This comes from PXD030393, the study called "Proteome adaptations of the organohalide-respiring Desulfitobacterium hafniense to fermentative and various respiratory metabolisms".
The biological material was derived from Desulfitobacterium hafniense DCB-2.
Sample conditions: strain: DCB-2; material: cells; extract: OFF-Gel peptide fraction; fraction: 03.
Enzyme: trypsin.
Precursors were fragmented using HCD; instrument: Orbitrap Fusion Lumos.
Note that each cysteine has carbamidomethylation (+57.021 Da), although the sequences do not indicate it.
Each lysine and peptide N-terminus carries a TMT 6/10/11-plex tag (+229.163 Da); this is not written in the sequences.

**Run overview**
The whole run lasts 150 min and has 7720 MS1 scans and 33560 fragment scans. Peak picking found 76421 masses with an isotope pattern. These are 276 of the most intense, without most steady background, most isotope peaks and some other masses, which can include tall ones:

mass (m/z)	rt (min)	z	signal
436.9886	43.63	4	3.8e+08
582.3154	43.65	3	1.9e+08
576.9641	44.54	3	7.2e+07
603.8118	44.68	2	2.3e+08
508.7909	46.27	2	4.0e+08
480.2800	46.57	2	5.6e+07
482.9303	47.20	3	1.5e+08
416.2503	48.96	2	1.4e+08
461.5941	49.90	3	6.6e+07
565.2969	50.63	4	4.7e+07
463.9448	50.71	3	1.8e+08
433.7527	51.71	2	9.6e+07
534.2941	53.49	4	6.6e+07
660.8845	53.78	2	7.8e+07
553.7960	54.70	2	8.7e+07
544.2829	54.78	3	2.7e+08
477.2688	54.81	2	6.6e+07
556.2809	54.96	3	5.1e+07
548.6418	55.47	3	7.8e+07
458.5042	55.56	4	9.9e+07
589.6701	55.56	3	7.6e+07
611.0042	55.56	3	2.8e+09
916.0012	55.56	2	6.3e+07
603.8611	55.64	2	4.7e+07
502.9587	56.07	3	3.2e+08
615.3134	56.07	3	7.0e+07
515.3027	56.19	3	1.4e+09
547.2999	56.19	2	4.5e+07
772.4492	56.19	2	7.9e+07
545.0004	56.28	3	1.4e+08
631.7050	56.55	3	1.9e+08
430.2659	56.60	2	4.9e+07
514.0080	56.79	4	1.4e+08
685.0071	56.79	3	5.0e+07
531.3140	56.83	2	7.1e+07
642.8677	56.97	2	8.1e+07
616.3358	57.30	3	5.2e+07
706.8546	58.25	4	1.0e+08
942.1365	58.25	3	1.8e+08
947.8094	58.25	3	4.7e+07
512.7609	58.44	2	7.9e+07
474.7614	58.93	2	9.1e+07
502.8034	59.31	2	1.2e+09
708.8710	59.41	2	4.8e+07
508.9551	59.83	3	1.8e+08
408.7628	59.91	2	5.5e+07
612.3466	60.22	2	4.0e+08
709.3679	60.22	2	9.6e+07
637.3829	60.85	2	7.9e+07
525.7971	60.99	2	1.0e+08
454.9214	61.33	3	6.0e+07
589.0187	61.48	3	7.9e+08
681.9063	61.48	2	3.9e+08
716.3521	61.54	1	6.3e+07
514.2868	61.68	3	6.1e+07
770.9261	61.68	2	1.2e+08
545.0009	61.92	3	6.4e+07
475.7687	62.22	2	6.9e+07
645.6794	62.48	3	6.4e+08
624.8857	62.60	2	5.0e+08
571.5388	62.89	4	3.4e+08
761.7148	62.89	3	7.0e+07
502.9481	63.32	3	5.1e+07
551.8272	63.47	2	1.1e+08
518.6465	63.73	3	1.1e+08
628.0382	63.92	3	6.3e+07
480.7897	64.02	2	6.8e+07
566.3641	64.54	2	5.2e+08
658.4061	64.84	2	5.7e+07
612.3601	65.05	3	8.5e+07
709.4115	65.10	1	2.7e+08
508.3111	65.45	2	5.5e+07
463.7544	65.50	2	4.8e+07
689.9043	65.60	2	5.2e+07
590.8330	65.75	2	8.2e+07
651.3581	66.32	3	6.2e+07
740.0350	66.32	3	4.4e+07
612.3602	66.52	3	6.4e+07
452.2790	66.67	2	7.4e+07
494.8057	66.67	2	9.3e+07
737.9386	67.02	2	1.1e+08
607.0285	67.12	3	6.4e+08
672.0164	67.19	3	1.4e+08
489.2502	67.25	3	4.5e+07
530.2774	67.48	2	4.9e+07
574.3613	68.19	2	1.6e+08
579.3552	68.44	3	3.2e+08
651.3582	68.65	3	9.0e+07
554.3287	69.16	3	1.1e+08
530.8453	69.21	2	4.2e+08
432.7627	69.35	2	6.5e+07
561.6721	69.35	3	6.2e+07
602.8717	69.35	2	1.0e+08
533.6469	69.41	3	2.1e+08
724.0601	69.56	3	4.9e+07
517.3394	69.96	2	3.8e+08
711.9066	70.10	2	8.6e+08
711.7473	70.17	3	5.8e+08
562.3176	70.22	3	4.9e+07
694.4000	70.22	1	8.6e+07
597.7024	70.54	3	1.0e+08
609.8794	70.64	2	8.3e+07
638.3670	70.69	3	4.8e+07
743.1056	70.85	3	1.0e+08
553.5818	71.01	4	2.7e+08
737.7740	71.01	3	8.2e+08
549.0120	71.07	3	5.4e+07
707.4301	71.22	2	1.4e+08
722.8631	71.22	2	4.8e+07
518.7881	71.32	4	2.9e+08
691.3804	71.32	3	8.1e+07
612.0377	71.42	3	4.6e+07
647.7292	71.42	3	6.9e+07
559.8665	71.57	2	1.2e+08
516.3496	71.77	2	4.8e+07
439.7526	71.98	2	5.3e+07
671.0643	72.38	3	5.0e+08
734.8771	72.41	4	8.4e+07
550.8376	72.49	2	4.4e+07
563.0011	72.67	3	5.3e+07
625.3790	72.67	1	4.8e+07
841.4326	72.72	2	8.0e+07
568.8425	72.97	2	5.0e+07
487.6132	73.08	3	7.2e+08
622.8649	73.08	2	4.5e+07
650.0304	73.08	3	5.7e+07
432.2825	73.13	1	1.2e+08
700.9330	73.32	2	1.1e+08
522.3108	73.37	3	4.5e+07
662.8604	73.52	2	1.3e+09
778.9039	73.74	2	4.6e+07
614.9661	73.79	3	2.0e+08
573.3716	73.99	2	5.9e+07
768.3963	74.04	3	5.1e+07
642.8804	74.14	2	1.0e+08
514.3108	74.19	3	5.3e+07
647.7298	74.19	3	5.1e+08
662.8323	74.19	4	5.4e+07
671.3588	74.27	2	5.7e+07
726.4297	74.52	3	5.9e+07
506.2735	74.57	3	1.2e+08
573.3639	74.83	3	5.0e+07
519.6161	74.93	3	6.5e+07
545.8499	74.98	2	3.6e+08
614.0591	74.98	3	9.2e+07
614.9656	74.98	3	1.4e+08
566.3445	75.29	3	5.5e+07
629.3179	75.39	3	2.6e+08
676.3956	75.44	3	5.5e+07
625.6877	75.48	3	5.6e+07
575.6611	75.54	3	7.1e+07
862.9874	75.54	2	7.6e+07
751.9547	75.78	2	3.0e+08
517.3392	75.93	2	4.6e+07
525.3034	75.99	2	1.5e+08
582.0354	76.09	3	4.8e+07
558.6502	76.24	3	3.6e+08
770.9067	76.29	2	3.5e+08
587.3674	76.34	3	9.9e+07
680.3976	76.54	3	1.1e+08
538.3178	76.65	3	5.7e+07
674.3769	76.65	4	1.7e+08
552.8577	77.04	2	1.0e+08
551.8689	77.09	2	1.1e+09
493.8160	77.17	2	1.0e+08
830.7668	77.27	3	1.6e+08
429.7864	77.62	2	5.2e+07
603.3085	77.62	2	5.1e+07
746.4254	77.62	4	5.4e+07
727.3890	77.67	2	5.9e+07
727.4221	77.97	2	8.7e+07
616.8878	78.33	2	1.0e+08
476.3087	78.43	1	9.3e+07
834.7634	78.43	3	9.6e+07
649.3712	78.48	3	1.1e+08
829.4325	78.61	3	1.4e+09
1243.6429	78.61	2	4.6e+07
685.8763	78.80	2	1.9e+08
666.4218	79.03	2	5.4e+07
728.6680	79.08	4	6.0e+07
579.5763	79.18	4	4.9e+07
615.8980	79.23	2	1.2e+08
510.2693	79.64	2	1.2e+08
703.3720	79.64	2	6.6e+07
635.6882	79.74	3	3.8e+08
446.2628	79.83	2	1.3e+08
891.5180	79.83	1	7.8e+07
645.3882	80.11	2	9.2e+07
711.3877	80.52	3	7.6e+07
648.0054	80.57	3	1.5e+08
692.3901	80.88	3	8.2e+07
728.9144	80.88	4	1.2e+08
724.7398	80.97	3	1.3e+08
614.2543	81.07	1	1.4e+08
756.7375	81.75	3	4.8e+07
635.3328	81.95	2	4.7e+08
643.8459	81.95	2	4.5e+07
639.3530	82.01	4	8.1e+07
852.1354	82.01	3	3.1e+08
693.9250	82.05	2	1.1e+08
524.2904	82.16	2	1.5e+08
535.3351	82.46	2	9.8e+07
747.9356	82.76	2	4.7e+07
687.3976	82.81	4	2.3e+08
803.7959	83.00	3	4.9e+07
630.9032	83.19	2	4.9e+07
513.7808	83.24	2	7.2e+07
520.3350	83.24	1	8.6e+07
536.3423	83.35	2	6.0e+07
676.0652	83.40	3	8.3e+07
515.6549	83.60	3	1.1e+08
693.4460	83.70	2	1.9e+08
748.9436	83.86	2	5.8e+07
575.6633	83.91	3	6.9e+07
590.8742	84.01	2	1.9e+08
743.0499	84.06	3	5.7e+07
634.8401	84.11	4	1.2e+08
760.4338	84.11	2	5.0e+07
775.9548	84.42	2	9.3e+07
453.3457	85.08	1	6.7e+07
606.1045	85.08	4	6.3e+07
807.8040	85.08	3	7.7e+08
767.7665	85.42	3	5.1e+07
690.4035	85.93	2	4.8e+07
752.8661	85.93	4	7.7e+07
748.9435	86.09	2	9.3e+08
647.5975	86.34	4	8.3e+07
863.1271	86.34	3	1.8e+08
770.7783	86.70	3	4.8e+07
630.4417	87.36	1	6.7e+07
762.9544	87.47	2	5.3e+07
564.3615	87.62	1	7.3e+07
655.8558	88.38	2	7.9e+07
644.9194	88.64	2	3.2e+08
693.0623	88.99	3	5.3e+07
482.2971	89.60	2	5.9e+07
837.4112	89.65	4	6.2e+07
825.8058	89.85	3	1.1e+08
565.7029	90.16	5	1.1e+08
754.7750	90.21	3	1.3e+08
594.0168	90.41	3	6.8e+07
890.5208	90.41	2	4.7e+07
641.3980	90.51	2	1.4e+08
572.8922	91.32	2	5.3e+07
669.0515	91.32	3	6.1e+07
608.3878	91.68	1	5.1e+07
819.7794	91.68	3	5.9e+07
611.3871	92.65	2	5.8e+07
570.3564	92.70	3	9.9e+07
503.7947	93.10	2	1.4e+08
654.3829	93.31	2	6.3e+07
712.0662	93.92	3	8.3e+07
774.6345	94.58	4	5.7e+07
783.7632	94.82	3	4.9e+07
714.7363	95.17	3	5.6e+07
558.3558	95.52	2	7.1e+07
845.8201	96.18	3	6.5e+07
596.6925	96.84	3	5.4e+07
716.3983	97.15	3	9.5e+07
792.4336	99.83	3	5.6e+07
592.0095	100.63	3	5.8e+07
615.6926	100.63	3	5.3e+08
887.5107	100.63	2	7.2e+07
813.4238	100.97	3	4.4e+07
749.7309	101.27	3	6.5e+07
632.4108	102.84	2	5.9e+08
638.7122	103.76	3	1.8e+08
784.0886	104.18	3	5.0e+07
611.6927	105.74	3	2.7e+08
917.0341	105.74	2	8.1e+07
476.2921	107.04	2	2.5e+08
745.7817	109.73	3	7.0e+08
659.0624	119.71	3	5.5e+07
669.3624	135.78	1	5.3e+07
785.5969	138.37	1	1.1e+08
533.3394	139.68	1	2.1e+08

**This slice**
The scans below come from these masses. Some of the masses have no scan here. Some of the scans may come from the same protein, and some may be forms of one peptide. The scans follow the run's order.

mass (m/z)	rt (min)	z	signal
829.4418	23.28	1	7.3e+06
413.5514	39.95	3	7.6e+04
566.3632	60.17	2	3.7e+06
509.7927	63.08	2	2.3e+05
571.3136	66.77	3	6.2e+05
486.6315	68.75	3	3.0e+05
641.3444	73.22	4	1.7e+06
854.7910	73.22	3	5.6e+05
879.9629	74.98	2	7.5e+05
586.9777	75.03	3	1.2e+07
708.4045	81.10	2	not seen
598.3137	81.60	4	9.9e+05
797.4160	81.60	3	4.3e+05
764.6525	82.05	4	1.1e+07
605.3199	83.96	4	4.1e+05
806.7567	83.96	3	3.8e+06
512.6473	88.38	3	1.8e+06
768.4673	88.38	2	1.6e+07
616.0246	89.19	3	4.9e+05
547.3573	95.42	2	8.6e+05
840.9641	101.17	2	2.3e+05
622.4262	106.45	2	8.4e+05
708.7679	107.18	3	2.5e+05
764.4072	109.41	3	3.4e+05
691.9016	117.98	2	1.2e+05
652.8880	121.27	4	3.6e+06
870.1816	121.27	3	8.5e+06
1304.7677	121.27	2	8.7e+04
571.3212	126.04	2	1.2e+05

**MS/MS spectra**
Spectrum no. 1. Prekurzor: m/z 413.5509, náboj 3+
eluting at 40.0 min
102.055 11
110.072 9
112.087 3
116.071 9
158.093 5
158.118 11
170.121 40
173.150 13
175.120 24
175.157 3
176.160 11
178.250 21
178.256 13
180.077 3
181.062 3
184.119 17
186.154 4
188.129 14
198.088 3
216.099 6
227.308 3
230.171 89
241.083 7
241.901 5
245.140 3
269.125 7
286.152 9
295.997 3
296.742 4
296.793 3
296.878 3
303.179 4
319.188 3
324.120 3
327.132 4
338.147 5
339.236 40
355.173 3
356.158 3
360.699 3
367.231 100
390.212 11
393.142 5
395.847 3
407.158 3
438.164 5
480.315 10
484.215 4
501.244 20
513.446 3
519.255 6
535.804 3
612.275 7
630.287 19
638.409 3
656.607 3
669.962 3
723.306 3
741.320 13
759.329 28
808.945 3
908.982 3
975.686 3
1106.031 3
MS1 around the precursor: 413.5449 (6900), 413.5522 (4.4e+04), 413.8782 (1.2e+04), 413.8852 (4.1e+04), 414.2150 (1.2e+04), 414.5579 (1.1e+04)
Peak labels: 102.055: immonium E, 110.072: immonium H, 112.087: immonium R-NH3, 158.093: y1-NH3, 175.120: y1, 184.119: b1++, 198.088: int. SQ-H2O, 216.099: int. SQ, 230.171: intact tag, 241.083: int. EE[-18.0106], 286.152: y2-NH3, 303.179: y2, 339.236: a1, 360.699: b4++, 367.231: b1, 390.212: y3, 480.315: b2, 501.244: y4-H2O, 519.255: y4, 612.275: y5-H2O, 630.287: y5, 741.320: y6-H2O, 759.329: y6
Match: HLEE[-18.0106]ESQR (prob. 80%); or HLEEE[-18.0106]SQR (prob. 5%); or anything else (prob. 15%)
These differ only in where the modification sits.

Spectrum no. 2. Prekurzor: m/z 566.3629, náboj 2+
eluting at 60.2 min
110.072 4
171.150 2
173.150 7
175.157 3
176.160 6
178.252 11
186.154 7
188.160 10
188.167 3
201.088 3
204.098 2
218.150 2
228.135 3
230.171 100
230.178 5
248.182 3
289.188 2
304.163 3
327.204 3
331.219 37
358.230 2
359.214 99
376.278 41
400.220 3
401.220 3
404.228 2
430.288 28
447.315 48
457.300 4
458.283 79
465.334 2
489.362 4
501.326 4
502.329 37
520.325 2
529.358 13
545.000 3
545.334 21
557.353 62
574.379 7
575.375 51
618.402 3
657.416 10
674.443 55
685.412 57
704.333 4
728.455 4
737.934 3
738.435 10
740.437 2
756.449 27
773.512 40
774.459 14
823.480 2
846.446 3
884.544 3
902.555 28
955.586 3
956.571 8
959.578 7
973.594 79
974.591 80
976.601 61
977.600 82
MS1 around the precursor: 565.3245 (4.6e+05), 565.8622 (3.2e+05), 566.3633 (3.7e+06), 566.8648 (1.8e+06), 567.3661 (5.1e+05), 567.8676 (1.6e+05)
Peak labels: 228.135: int. VAG, 230.171: intact tag, 327.204: int. VVAG, 331.219: a1, 359.214: b1, 376.278: y1, 430.288: a2, 447.315: y2, 458.283: b2, 529.358: a3, 557.353: b3, 575.375: y4, 657.416: y5-NH3, 674.443: y5, 685.412: b5, 728.455: a6, 738.435: b6-H2O, 756.449: b6, 773.512: y6
Match: EVVAGAK (prob. 95%)

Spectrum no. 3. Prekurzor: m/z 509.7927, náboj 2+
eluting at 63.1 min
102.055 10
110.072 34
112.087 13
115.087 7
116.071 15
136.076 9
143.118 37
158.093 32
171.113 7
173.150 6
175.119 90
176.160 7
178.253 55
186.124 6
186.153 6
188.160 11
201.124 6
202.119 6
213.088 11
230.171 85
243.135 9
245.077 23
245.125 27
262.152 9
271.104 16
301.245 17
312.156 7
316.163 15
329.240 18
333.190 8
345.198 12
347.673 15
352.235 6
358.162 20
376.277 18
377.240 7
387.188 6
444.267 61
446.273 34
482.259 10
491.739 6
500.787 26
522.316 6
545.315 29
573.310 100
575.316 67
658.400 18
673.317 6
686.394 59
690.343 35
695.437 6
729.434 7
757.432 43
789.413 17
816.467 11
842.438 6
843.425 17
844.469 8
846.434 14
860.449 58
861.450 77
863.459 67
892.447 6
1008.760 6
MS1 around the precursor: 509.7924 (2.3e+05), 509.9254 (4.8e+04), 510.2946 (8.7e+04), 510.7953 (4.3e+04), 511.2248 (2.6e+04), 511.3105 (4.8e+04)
Peak labels: 102.055: immonium E, 112.087: immonium R-NH3, 158.093: y1-NH3, 175.119: y1, 230.171: intact tag, 243.135: int. EL, 245.077: int. DE, 245.125: y2-NH3, 262.152: y2, 301.245: a1, 316.163: y3-NH3, 329.240: b1, 333.190: y3, 358.162: int. DEL, 444.267: b2, 446.273: y4, 500.787: parent-H2O++, 545.315: a3, 573.310: b3, 575.316: y5, 658.400: a4, 673.317: y6-NH3, 686.394: b4, 690.343: y6, 729.434: a5, 757.432: b5, 816.467: a6, 844.469: b6
Match: VDELASR (prob. 95%)

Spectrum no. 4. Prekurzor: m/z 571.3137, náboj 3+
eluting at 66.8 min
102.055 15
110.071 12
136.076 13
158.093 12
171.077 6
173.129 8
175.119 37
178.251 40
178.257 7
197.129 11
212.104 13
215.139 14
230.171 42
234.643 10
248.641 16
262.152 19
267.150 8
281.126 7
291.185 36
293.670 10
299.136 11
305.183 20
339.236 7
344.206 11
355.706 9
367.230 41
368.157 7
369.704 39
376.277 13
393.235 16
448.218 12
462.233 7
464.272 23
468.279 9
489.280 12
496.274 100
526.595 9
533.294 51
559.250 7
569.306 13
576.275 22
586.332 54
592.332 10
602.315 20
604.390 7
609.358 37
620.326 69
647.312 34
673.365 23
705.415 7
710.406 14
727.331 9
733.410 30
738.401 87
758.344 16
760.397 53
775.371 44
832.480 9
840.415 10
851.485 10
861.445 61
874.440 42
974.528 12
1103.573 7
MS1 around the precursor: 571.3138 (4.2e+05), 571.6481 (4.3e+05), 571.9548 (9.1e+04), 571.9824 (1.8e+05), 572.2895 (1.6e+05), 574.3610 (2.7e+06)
Peak labels: 102.055: immonium E, 110.071: immonium H, 158.093: y1-NH3, 175.119: y1, 197.129: int. IT-H2O, 212.104: int. PN, 215.139: int. IT, 230.171: intact tag, 248.641: b2++, 281.126: int. SPN-H2O, 293.670: y5++, 299.136: int. SPN, 305.183: b3++, 339.236: a1, 367.230: b1, 369.704: b4++, 468.279: a2, 489.280: y4, 496.274: b2, 569.306: y5-NH3, 586.332: y5, 609.358: b3, 673.365: y6, 710.406: a4, 738.401: b4, 760.397: y7, 851.485: b5, 861.445: y8, 974.528: y9, 1103.573: y10
Match: HEIEITSSPNSLR (prob. 99%)

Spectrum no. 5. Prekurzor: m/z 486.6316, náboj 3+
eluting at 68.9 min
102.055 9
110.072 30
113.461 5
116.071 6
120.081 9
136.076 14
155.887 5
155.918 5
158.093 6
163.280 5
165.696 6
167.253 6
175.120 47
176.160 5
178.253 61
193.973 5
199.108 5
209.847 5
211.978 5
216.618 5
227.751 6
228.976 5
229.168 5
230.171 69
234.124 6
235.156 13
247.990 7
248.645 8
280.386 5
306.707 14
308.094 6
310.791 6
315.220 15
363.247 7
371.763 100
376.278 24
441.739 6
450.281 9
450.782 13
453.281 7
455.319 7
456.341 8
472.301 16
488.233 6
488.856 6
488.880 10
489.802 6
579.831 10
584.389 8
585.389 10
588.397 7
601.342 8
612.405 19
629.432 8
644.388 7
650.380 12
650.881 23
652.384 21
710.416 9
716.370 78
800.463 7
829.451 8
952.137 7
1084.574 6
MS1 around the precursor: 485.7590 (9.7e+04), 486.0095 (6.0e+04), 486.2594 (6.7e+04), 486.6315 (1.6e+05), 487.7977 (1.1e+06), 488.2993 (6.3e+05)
Peak labels: 102.055: immonium E, 158.093: y1-NH3, 175.120: y1, 230.171: intact tag, 306.707: y3-NH3++, 315.220: y3++, 363.247: y4-NH3++, 371.763: y4++, 472.301: b2, 601.342: b3, 612.405: y3-NH3, 629.432: y3, 716.370: b4, 829.451: b5
Match: LEEDIPKR (prob. 70%); or anything else (prob. 30%)

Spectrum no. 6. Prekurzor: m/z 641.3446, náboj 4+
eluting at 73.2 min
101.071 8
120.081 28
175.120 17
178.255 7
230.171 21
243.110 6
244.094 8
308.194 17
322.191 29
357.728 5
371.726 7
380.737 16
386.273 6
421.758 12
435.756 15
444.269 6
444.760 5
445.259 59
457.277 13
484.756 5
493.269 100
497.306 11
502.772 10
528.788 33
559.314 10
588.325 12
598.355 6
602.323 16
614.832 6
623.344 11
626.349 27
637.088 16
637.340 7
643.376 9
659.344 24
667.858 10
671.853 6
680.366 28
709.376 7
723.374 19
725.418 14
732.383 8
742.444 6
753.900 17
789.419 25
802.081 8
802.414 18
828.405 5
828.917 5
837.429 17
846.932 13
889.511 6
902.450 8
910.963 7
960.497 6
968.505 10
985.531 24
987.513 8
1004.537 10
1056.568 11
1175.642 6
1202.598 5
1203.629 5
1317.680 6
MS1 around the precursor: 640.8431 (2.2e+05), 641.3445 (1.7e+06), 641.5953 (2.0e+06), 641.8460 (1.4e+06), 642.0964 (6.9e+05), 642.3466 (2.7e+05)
Peak labels: 101.071: immonium Q, 120.081: immonium F, 175.120: y1, 230.171: intact tag, 243.110: int. NQ, 244.094: int. QD, 322.191: b3++, 371.726: b4++, 380.737: y4++, 386.273: b1, 435.756: b5++, 445.259: y5++, 484.756: b6-NH3++, 493.269: b6++, 497.306: b2-NH3, 502.772: y6++, 528.788: b7++, 559.314: y7++, 602.323: b8++, 614.832: y8-NH3++, 623.344: y8++, 626.349: b3-NH3, 637.088: parent-NH3++++, 637.340: parent-NH3++++ 13C, 643.376: b3, 659.344: b9++, 671.853: y9-NH3++, 680.366: y9++, 723.374: b10++, 725.418: b4-NH3, 742.444: b4, 753.900: y10++, 789.419: y11++, 828.917: b12-NH3++, 837.429: b12++, 846.932: y12++, 889.511: y5, 902.450: y13-NH3++, 910.963: y13++, 960.497: y14++, 968.505: b6-NH3, 985.531: b6, 987.513: y6-NH3, 1004.537: y6, 1056.568: b7, 1175.642: a8, 1203.629: b8, 1317.680: b9
Match: RQEVQDAFNQLDENNKR (prob. 99%)

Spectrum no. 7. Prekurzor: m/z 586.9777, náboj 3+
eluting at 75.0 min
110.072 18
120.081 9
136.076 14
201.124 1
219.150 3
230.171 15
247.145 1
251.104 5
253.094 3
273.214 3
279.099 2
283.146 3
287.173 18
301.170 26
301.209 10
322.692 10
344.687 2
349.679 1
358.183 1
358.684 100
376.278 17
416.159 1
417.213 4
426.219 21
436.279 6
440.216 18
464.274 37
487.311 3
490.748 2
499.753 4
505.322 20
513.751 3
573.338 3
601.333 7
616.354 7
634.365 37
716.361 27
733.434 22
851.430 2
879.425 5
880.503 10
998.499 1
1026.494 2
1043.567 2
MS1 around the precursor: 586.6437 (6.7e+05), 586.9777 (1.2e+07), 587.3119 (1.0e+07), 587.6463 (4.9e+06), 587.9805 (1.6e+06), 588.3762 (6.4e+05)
Peak labels: 110.072: immonium H, 120.081: immonium F, 136.076: immonium Y, 219.150: int. FV-CO, 230.171: intact tag, 247.145: int. FV, 251.104: int. DY-CO, 253.094: int. HD, 273.214: a1, 279.099: int. DY, 301.170: b3++, 301.209: b1, 349.679: b4-H2O++, 358.684: b4++, 376.278: y1, 416.159: int. YHD, 436.279: a2, 440.216: b5++, 464.274: b2, 487.311: y2-H2O, 505.322: y2, 513.751: b6++, 573.338: a3, 601.333: b3, 616.354: y3-H2O, 634.365: y3, 716.361: b4, 733.434: y4, 851.430: a5, 879.425: b5, 880.503: y5, 998.499: a6, 1026.494: b6, 1043.567: y6
Match: AYHDYFVEEK (prob. 99%)

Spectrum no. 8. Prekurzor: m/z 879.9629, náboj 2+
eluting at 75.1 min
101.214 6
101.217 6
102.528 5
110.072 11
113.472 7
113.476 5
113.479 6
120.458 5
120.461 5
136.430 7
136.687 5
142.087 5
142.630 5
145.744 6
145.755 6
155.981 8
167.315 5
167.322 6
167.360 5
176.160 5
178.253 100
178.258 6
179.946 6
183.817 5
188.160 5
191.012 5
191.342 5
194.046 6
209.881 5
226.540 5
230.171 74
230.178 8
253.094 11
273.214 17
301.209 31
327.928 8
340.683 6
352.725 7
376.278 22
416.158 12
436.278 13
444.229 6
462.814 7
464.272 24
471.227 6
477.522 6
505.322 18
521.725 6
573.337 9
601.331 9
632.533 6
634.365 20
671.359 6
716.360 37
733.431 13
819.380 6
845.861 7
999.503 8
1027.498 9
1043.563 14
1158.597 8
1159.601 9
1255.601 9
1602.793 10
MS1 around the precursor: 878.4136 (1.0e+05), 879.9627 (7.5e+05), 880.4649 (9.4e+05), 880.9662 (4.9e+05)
The same neutral mass as scan 7, at another charge and at about the same time. The peaks in common include scan 7's b2, b3, b4, y1, y2, y3, y4 and y6.
Peak labels: 110.072: immonium H, 230.171: intact tag, 273.214: a1, 301.209: b1, 376.278: y1, 416.158: int. YHD, 436.278: a2, 464.272: b2, 505.322: y2, 573.337: a3, 601.331: b3, 634.365: y3, 716.360: b4, 733.431: y4, 1043.563: y6, 1158.597: y7, 1159.601: y7 13C
Match: AYHDYFVEEK (prob. 99%)

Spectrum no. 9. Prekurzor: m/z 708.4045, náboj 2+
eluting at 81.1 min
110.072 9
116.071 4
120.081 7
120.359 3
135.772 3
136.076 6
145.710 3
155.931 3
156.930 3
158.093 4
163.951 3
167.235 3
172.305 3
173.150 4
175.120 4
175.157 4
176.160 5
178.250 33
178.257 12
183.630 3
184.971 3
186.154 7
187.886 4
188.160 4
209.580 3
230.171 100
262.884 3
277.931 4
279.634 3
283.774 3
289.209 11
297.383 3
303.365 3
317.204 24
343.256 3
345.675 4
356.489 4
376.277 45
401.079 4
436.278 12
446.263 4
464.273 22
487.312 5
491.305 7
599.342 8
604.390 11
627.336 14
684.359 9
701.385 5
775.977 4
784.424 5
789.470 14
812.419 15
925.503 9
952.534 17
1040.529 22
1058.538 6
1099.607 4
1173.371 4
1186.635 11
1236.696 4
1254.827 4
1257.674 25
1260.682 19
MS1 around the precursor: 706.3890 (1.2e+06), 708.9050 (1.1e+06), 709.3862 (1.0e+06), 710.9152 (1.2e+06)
Peak labels: 120.081: immonium F, 136.076: immonium Y, 230.171: intact tag, 289.209: a1, 317.204: b1, 376.277: y1, 436.278: a2, 446.263: b2-H2O, 464.273: b2, 491.305: y2, 599.342: a3, 604.390: y3, 627.336: b3, 684.359: b4, 784.424: a5, 789.470: y5, 812.419: b5, 925.503: b6, 952.534: y6, 1040.529: b7, 1099.607: y7
Match: SFYGQLDK (prob. 99%)

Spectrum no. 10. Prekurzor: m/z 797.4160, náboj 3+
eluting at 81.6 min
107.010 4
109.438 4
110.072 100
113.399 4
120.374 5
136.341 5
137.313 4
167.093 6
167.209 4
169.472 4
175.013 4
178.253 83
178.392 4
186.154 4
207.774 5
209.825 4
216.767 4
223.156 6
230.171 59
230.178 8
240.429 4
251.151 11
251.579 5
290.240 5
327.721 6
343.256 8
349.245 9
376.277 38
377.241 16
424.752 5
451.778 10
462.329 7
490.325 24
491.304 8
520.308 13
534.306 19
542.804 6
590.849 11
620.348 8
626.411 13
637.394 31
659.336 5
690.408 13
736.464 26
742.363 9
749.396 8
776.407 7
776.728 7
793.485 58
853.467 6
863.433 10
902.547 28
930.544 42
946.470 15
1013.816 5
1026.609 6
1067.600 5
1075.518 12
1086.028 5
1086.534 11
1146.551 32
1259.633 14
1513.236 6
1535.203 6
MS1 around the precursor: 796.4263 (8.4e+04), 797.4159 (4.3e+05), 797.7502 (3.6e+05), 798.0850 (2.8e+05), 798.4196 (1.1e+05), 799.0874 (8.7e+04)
Peak labels: 110.072: immonium H, 223.156: int. HL-CO, 230.171: intact tag, 251.151: int. HL, 349.245: a1, 376.277: y1, 377.241: b1, 462.329: a2, 490.325: b2, 491.304: y2, 534.306: b7++, 590.849: b8++, 620.348: y3, 637.394: b3, 736.464: b4, 749.396: y4, 793.485: b5, 863.433: y5, 902.547: a6, 930.544: b6, 946.470: y6-CH4SO, 1067.600: b7, 1075.518: y7-CH4SO, 1146.551: y8-CH4SO, 1259.633: y9-CH4SO
Match: FIFVGHHLAEM[+15.9949]NEEDK (prob. 99%)

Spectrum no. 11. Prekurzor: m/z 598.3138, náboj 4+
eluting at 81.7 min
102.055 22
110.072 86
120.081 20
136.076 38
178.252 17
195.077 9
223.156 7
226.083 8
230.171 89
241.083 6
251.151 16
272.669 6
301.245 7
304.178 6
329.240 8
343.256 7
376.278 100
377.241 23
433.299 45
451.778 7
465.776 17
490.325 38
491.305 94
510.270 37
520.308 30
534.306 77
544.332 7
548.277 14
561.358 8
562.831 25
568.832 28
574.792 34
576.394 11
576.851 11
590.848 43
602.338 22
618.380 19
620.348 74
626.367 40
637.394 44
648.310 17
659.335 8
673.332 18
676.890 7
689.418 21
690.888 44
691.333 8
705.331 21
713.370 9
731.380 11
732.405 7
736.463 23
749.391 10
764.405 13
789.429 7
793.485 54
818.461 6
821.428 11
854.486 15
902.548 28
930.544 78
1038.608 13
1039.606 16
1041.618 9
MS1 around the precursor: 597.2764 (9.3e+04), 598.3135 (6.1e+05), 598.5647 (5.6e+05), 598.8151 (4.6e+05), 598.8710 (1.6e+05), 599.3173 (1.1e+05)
Same neutral mass as scan 10, at another charge and at about the same time. Recurring here: that scan's b5, b6, b7++, b8++, y1, y2, y3 and y4.
Peak labels: 102.055: immonium E, 110.072: immonium H, 120.081: immonium F, 223.156: int. HL-CO, 230.171: intact tag, 251.151: int. HL, 376.278: y1, 377.241: b1, 465.776: b6++, 490.325: b2, 491.305: y2, 534.306: b7++, 590.848: b8++, 602.338: y3-H2O, 620.348: y3, 626.367: b9++, 637.394: b3, 690.888: b10++, 731.380: y4-H2O, 736.463: b4, 749.391: y4, 764.405: b11++, 793.485: b5, 821.428: b12++, 902.548: a6, 930.544: b6
Match: FIFVGHHLAEM[+15.9949]NEEDK (prob. 99%)

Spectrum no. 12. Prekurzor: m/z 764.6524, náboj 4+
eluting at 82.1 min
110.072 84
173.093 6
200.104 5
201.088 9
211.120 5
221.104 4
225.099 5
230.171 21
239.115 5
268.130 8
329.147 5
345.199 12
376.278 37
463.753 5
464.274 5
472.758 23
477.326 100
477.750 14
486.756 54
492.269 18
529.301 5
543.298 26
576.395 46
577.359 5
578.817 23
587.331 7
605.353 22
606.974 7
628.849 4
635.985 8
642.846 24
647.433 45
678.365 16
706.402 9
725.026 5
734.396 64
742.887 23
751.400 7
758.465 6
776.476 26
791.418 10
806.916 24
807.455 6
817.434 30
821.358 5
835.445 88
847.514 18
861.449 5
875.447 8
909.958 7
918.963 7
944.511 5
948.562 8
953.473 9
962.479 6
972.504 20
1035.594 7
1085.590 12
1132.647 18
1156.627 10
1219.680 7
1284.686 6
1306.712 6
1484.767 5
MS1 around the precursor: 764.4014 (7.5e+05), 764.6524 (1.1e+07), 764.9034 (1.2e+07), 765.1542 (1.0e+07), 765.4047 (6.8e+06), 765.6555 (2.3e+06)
Peak labels: 110.072: immonium H, 173.093: int. TA, 200.104: int. AQ, 201.088: int. AE, 211.120: int. TH-CO, 221.104: int. TH-H2O, 225.099: int. HS, 230.171: intact tag, 239.115: int. TH, 329.147: int. QAE, 345.199: b1, 376.278: y1, 464.274: a2, 477.326: y2, 477.750: b6-H2O++, 486.756: b6++, 492.269: b2, 543.298: b7++, 576.395: y3, 577.359: a3, 578.817: b8++, 605.353: b3, 642.846: b9++, 647.433: y4, 678.365: b10++, 706.402: a4, 734.396: b4, 742.887: b11++, 758.465: y5-H2O, 776.476: y5, 806.916: b12++, 807.455: a5, 817.434: b5-H2O, 835.445: b5, 847.514: y6, 875.447: b13++, 909.958: b14-H2O++, 918.963: b14++, 944.511: a6, 948.562: y7, 953.473: b15-H2O++, 962.479: b15++, 972.504: b6, 1035.594: y8, 1085.590: b7, 1132.647: y9, 1156.627: b8, 1219.680: y10, 1284.686: b9, 1306.712: y11, 1484.767: b11
Match: DFLETHLAQAEQHSSPSTAEAVTK (prob. 99%)

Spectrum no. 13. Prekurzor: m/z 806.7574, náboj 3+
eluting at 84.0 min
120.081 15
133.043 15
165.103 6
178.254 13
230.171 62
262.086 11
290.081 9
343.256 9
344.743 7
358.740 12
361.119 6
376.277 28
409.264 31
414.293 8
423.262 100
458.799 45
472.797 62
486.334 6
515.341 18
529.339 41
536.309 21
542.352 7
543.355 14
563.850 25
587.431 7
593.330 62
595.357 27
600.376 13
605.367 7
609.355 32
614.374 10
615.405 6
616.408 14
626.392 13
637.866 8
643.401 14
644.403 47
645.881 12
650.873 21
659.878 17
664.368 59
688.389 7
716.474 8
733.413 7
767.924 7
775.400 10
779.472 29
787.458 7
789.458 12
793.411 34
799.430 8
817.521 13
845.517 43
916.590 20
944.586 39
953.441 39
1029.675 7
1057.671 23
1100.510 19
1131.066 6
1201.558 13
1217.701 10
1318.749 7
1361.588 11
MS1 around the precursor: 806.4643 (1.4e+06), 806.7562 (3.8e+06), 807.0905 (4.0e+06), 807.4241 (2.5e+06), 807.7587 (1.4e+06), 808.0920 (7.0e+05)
Peak labels: 120.081: immonium F, 133.043: immonium C(cam), 230.171: intact tag, 262.086: int. CT, 290.081: int. CE, 358.740: b2++, 361.119: int. CEA, 376.277: y1, 423.262: b3++, 472.797: b4++, 529.339: b5++, 536.309: y2, 587.431: b1, 593.330: y3, 609.355: b6++, 650.873: b7-H2O++, 659.878: b7++, 664.368: y4, 716.474: b2, 733.413: b8++, 775.400: y5-H2O, 793.411: y5, 817.521: a3, 845.517: b3, 916.590: a4, 944.586: b4, 953.441: y6, 1029.675: a5, 1057.671: b5, 1100.510: y7, 1201.558: y8, 1217.701: b6, 1318.749: b7, 1361.588: y9
Match: KEEVICTFCEAGCK (prob. 99%)

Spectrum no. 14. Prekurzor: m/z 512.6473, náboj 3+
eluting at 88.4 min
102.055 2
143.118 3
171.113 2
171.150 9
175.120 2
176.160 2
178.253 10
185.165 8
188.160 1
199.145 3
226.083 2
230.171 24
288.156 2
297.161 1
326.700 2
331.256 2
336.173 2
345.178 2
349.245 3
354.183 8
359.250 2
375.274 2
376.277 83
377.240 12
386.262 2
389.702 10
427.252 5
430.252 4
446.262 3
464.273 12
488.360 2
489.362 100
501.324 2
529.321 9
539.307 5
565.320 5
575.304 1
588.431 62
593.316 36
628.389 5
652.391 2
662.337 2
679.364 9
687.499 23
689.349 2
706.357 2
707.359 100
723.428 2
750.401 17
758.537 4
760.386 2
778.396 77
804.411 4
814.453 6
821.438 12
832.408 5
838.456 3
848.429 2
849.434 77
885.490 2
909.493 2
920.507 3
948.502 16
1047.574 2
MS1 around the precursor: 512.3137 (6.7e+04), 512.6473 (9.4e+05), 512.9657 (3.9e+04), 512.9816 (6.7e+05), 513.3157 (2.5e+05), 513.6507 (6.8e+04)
Peak labels: 102.055: immonium E, 143.118: int. AV-CO, 171.113: int. AV, 171.150: int. VV-CO, 199.145: int. VV, 230.171: intact tag, 349.245: a1, 359.250: y1-NH3, 376.277: y1, 377.240: b1, 446.262: b2-H2O, 464.273: b2, 489.362: y2, 565.320: a3, 575.304: b3-H2O, 588.431: y3, 593.316: b3, 679.364: a4, 687.499: y4, 689.349: b4-H2O, 707.359: b4, 750.401: a5, 758.537: y5, 760.386: b5-H2O, 778.396: b5, 821.438: a6, 832.408: b6-NH3, 849.434: b6, 920.507: a7, 948.502: b7, 1047.574: b8
Match: FSENAAVVIK (prob. 99%)

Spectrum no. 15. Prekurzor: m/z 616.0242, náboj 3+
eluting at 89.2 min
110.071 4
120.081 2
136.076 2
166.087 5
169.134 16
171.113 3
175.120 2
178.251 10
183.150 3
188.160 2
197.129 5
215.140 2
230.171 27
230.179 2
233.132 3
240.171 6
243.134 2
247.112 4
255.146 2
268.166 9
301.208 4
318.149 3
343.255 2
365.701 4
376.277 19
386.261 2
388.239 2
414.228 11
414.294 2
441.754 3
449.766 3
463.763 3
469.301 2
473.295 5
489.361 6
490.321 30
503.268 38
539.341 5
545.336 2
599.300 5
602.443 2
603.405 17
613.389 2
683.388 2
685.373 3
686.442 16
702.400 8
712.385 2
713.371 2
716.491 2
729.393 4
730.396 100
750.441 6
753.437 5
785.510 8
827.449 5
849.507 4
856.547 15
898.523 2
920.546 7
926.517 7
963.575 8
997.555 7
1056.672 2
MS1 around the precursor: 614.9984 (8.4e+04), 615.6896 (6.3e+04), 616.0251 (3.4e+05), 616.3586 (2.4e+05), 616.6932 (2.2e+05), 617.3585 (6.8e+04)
Peak labels: 169.134: int. PV-CO, 171.113: int. VA, 197.129: int. PV, 230.171: intact tag, 247.112: int. VM[+15.9949], 268.166: int. PVA, 301.208: b1, 318.149: int. AVM[+15.9949], 376.277: y1, 388.239: b2, 473.295: y2-NH3, 490.321: y2, 503.268: b3, 603.405: y3, 686.442: y4-CH4SO, 702.400: a5, 712.385: b5-H2O, 713.371: b5-NH3, 730.396: b5, 750.441: y4, 785.510: y5-CH4SO, 827.449: b6, 849.507: y5, 856.547: y6-CH4SO, 898.523: a7, 920.546: y6, 926.517: b7, 997.555: b8
Match: ASDLNPVAVM[+15.9949]INK (prob. 99%)

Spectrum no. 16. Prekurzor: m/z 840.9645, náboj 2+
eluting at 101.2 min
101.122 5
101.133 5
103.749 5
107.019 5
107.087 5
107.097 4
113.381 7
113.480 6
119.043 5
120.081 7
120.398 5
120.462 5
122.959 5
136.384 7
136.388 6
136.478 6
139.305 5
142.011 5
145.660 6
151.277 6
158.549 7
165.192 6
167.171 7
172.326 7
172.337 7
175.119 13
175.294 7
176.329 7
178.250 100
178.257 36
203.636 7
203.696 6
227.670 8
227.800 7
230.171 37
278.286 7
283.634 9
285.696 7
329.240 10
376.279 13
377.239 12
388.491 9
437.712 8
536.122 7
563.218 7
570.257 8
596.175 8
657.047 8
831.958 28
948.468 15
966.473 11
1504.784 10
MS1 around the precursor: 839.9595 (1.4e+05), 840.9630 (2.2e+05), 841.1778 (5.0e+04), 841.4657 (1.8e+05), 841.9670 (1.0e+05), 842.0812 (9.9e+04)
Peak labels: -
Match: unassigned

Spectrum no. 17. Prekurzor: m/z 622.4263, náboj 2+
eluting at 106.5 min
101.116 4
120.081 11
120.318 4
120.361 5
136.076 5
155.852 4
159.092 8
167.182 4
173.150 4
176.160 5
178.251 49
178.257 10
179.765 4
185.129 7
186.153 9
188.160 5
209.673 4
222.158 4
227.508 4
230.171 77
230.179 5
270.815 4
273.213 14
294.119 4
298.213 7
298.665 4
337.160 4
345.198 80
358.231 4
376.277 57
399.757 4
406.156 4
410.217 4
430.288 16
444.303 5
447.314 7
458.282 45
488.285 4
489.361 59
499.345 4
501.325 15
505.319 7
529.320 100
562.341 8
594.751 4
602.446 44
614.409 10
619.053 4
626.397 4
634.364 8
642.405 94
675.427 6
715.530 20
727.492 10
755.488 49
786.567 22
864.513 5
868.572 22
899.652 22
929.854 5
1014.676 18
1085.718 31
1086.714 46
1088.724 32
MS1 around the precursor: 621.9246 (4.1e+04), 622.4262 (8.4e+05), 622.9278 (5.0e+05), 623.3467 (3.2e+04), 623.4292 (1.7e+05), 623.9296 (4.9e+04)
Peak labels: 185.129: int. LA, 230.171: intact tag, 298.213: int. LAL, 345.198: b1, 376.277: y1, 430.288: a2, 458.282: b2, 489.361: y2, 501.325: a3, 529.320: b3, 602.446: y3, 614.409: a4, 642.405: b4, 715.530: y4, 727.492: a5, 755.488: b5, 786.567: y5, 868.572: b6, 899.652: y6
Match: DLALILK (prob. 99%)

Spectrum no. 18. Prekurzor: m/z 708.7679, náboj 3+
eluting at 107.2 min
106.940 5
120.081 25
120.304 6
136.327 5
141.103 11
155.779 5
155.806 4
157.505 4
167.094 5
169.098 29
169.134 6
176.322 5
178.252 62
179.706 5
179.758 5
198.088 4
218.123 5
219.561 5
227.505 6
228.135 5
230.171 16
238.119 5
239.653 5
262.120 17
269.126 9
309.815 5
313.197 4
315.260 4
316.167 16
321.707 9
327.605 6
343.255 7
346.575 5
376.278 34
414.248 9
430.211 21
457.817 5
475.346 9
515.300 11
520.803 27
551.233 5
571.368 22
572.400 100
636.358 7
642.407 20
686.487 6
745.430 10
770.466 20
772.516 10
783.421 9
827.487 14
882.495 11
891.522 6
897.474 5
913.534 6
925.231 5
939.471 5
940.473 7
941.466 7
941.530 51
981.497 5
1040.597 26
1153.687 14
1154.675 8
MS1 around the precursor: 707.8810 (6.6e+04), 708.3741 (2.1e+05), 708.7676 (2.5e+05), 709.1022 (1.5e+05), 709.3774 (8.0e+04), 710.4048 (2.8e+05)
Peak labels: 230.171: intact tag, 315.260: a1, 343.255: b1, 376.278: y1, 475.346: y2, 571.368: b3, 572.400: y3, 642.407: b4, 770.466: b5, 772.516: y5, 827.487: b6, 891.522: y15++, 913.534: a7, 941.530: b7, 1040.597: b8, 1153.687: b9
Match: ILDAQGNVLAQSIPVK (prob. 99%)

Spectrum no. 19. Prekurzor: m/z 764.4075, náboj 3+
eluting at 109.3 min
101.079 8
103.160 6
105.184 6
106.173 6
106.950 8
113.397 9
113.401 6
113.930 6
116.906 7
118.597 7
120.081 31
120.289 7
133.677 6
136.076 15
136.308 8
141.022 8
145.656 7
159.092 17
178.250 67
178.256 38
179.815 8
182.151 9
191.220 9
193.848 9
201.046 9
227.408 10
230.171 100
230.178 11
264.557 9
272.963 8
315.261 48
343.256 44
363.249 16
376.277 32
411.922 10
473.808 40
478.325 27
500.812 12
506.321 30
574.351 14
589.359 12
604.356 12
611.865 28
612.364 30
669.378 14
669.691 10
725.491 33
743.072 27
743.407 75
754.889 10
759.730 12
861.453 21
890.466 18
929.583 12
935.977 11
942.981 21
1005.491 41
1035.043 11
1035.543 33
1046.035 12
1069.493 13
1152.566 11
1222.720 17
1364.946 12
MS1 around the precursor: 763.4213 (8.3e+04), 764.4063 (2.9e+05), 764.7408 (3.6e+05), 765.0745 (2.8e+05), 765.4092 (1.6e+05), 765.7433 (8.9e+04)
Peak labels: 120.081: immonium F, 136.076: immonium Y, 159.092: immonium W, 230.171: intact tag, 315.261: a1, 343.256: b1, 363.249: y4-NH3++, 376.277: y1, 473.808: y6++, 478.325: a2, 506.321: b2, 589.359: b3-CH4SO, 611.865: y8++, 612.364: y8++ 13C, 669.378: y9++, 725.491: y4-NH3, 743.072: parent-CH4SO+++, 890.466: b5-CH4SO, 929.583: y6-NH3, 1005.491: b6-CH4SO, 1069.493: b6, 1152.566: b7-CH4SO, 1222.720: y8
Match: IYM[+15.9949]WDDFEGFPLRK (prob. 90%)

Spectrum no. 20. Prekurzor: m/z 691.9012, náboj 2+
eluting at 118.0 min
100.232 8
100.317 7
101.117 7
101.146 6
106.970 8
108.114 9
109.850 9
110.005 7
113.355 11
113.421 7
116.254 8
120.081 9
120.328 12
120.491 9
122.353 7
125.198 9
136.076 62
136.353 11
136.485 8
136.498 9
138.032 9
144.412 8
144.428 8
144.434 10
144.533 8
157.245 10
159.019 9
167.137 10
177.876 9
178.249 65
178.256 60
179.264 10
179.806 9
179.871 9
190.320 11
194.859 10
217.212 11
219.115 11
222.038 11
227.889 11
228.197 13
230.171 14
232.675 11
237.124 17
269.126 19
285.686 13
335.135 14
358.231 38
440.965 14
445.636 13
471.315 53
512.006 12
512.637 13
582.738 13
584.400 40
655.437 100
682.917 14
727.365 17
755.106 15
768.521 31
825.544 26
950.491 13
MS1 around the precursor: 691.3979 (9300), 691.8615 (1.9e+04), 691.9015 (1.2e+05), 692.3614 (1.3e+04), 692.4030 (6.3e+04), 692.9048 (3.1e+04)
Peak labels: 120.081: immonium F, 136.076: immonium Y, 230.171: intact tag, 358.231: b1, 471.315: b2, 584.400: b3, 655.437: b4, 768.521: b5, 825.544: b6
Match: QIIALGQTYF (prob. 98%)

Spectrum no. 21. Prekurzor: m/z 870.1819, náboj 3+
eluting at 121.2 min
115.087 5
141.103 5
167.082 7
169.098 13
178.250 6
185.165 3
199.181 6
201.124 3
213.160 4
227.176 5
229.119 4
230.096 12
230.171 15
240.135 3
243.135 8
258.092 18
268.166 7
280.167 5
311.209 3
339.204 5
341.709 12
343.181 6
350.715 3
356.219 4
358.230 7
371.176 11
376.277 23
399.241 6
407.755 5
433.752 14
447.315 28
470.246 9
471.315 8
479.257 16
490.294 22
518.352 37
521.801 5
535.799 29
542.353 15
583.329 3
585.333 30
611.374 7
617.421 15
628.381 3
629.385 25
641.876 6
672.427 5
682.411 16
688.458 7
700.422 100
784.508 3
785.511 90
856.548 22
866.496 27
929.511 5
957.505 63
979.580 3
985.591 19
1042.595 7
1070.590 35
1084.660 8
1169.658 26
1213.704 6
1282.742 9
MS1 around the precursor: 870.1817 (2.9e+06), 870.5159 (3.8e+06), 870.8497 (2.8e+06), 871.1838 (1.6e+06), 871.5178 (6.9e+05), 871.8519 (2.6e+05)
Peak labels: 141.103: int. AP-CO, 169.098: int. AP, 185.165: int. IV-CO, 199.181: int. LL-CO, 201.124: int. EV-CO, 213.160: int. IV, 227.176: int. LL, 229.119: int. EV, 230.096: int. PC-CO, 230.171: intact tag, 240.135: int. APA, 243.135: int. LE, 258.092: int. PC, 268.166: int. PAV, 339.204: int. APAV, 356.219: int. LLE, 358.230: b1, 371.176: int. PCI, 376.277: y1, 447.315: y2, 470.246: int. PCIV, 471.315: b2, 518.352: y3, 542.353: b3, 583.329: int. PCIVL, 611.374: b4-H2O, 617.421: y4, 629.385: b4, 672.427: a5, 682.411: b5-H2O, 688.458: y5, 700.422: b5, 785.511: y6, 856.548: y7, 929.511: a7, 957.505: b7, 985.591: y8, 1042.595: a8, 1070.590: b8, 1084.660: y9, 1169.658: b9, 1213.704: y10, 1282.742: b10
Match: QLASAPCIVLLEVEAPAVAAK (prob. 99%)

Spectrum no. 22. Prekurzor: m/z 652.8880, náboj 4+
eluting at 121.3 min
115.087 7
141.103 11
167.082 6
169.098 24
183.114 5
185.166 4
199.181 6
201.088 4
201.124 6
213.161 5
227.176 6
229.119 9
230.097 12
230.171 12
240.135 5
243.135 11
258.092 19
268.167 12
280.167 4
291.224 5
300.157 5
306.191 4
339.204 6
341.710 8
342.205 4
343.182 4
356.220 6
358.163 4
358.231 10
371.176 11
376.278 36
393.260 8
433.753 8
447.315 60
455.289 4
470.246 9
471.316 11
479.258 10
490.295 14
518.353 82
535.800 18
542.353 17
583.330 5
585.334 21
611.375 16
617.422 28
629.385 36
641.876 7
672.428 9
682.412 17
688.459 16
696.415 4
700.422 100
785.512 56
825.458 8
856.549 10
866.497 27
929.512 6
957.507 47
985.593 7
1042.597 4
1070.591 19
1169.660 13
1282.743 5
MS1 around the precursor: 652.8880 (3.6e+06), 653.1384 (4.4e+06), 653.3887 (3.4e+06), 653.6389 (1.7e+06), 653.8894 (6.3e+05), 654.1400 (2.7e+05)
Same neutral mass as scan 21, at another charge and at about the same time. Shared peaks include that scan's y1, y2, y3, y4, y5, y6, y7 and y8.
Peak labels: 141.103: int. AP-CO, 169.098: int. AP, 185.166: int. IV-CO, 199.181: int. LL-CO, 201.088: int. EA, 201.124: int. EV-CO, 213.161: int. IV, 227.176: int. LL, 229.119: int. EV, 230.097: int. PC-CO, 230.171: intact tag, 240.135: int. APA, 243.135: int. LE, 258.092: int. PC, 268.167: int. PAV, 300.157: int. VEA, 339.204: int. APAV, 342.205: int. LEV, 356.220: int. LLE, 358.163: int. EVE, 358.231: b1, 371.176: int. PCI, 376.278: y1, 393.260: y6++, 447.315: y2, 455.289: int. VLLE, 470.246: int. PCIV, 471.316: b2, 518.353: y3, 542.353: b3, 583.330: int. PCIVL, 611.375: b4-H2O, 617.422: y4, 629.385: b4, 672.428: a5, 682.412: b5-H2O, 688.459: y5, 696.415: int. PCIVLL, 700.422: b5, 785.512: y6, 856.549: y7, 929.512: a7, 957.507: b7, 985.593: y8, 1042.597: a8, 1070.591: b8, 1169.660: b9, 1282.743: b10
Match: QLASAPCIVLLEVEAPAVAAK (prob. 99%)

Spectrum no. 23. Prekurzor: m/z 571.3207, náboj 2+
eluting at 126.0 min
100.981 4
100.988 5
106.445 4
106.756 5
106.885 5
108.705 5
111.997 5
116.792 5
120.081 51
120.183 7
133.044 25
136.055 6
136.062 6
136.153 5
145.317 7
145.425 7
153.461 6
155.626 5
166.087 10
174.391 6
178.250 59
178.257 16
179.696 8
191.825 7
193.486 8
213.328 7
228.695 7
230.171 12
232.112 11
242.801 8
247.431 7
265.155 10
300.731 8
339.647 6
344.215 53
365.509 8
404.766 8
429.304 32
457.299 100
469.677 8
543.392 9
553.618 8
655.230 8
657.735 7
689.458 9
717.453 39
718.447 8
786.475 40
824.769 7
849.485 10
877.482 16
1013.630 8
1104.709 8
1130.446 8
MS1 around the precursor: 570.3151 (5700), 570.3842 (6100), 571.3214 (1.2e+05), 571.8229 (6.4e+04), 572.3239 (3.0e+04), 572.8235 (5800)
Peak labels: 120.081: immonium F, 133.044: immonium C(cam), 166.087: y1, 230.171: intact tag, 265.155: y2, 344.215: b1, 429.304: a2, 457.299: b2, 689.458: a4, 717.453: b4, 849.485: a5, 877.482: b5
Match: NIIFCVF (prob. 95%)

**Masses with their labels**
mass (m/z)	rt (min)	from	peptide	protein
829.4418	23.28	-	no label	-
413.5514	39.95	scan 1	HLEE[-18.0106]ESQR (site uncertain)	Methyl-accepting chemotaxis sensory transducer (B8G098)
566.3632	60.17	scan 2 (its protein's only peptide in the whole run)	EVVAGAK	Transcriptional regulator, PucR family (B8FSM0) (rests on one peptide)
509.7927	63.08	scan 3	VDELASR	nuoC
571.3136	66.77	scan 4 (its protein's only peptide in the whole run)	HEIEITSSPNSLR	Uncharacterized protein (B8FT36) (rests on one peptide)
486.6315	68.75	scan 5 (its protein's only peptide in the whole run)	LEEDIPKR (uncertain)	Transcriptional regulator, LysR family (B8G0H0), if the peptide is right (rests on one peptide)
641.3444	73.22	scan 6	RQEVQDAFNQLDENNKR	DNA-damage-inducible protein D (B8FT82)
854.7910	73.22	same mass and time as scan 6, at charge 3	RQEVQDAFNQLDENNKR	DNA-damage-inducible protein D (B8FT82)
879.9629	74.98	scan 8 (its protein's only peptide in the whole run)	AYHDYFVEEK	smpB (rests on one peptide)
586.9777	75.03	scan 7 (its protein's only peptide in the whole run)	AYHDYFVEEK	smpB (rests on one peptide)
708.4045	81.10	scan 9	SFYGQLDK	Methyl-accepting chemotaxis sensory transducer (B8G098)
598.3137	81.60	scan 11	FIFVGHHLAEM[+15.9949]NEEDK	pheA
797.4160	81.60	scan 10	FIFVGHHLAEM[+15.9949]NEEDK	pheA
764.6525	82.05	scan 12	DFLETHLAQAEQHSSPSTAEAVTK	pheA
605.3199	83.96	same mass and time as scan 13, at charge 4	KEEVICTFCEAGCK	4Fe-4S ferredoxin, iron-sulphur binding, conserved site (B8FRN3)
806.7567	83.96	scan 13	KEEVICTFCEAGCK	4Fe-4S ferredoxin, iron-sulphur binding, conserved site (B8FRN3)
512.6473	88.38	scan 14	FSENAAVVIK	rplN
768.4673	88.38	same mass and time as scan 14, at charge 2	FSENAAVVIK	rplN
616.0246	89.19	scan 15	ASDLNPVAVM[+15.9949]INK	DUF1156 domain-containing protein (B8FV57)
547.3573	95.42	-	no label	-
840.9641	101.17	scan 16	no label	-
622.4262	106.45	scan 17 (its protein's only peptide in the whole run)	DLALILK	gatA (rests on one peptide)
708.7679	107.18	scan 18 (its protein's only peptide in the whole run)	ILDAQGNVLAQSIPVK	Peptidoglycan glycosyltransferase (B8FX76) (rests on one peptide)
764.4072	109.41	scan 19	IYM[+15.9949]WDDFEGFPLRK	nuoC
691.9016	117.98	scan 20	QIIALGQTYF	DNA-damage-inducible protein D (B8FT82)
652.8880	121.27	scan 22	QLASAPCIVLLEVEAPAVAAK	Oxidoreductase FAD/NAD(P)-binding domain protein (B8FQ59)
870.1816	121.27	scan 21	QLASAPCIVLLEVEAPAVAAK	Oxidoreductase FAD/NAD(P)-binding domain protein (B8FQ59)
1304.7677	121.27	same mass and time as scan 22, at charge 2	QLASAPCIVLLEVEAPAVAAK	Oxidoreductase FAD/NAD(P)-binding domain protein (B8FQ59)
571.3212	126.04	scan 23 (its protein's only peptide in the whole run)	NIIFCVF	DUF2179 domain-containing protein (B8FST7) (rests on one peptide)

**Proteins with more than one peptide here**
- Scans 1 and 9: 2 peptides of Methyl-accepting chemotaxis sensory transducer (Dhaf_3136, B8G098). These scans cover residues 423-430 and 619-626 of its 678 residues.
- Scans 3 and 19: 2 peptides of NADH-quinone oxidoreductase subunit C (nuoC, B8FRK5). These scans cover residues 11-17 and 130-143 of its 163 residues.
- Scans 6 and 20: 2 peptides of DNA-damage-inducible protein D (Dhaf_4089, B8FT82). These scans cover residues 104-113 and 119-135 of its 285 residues.
- Scans 10, 11 and 12: 2 peptides of Prephenate dehydratase (pheA, B8G013). These scans cover residues 121-144 and 184-199 of its 286 residues.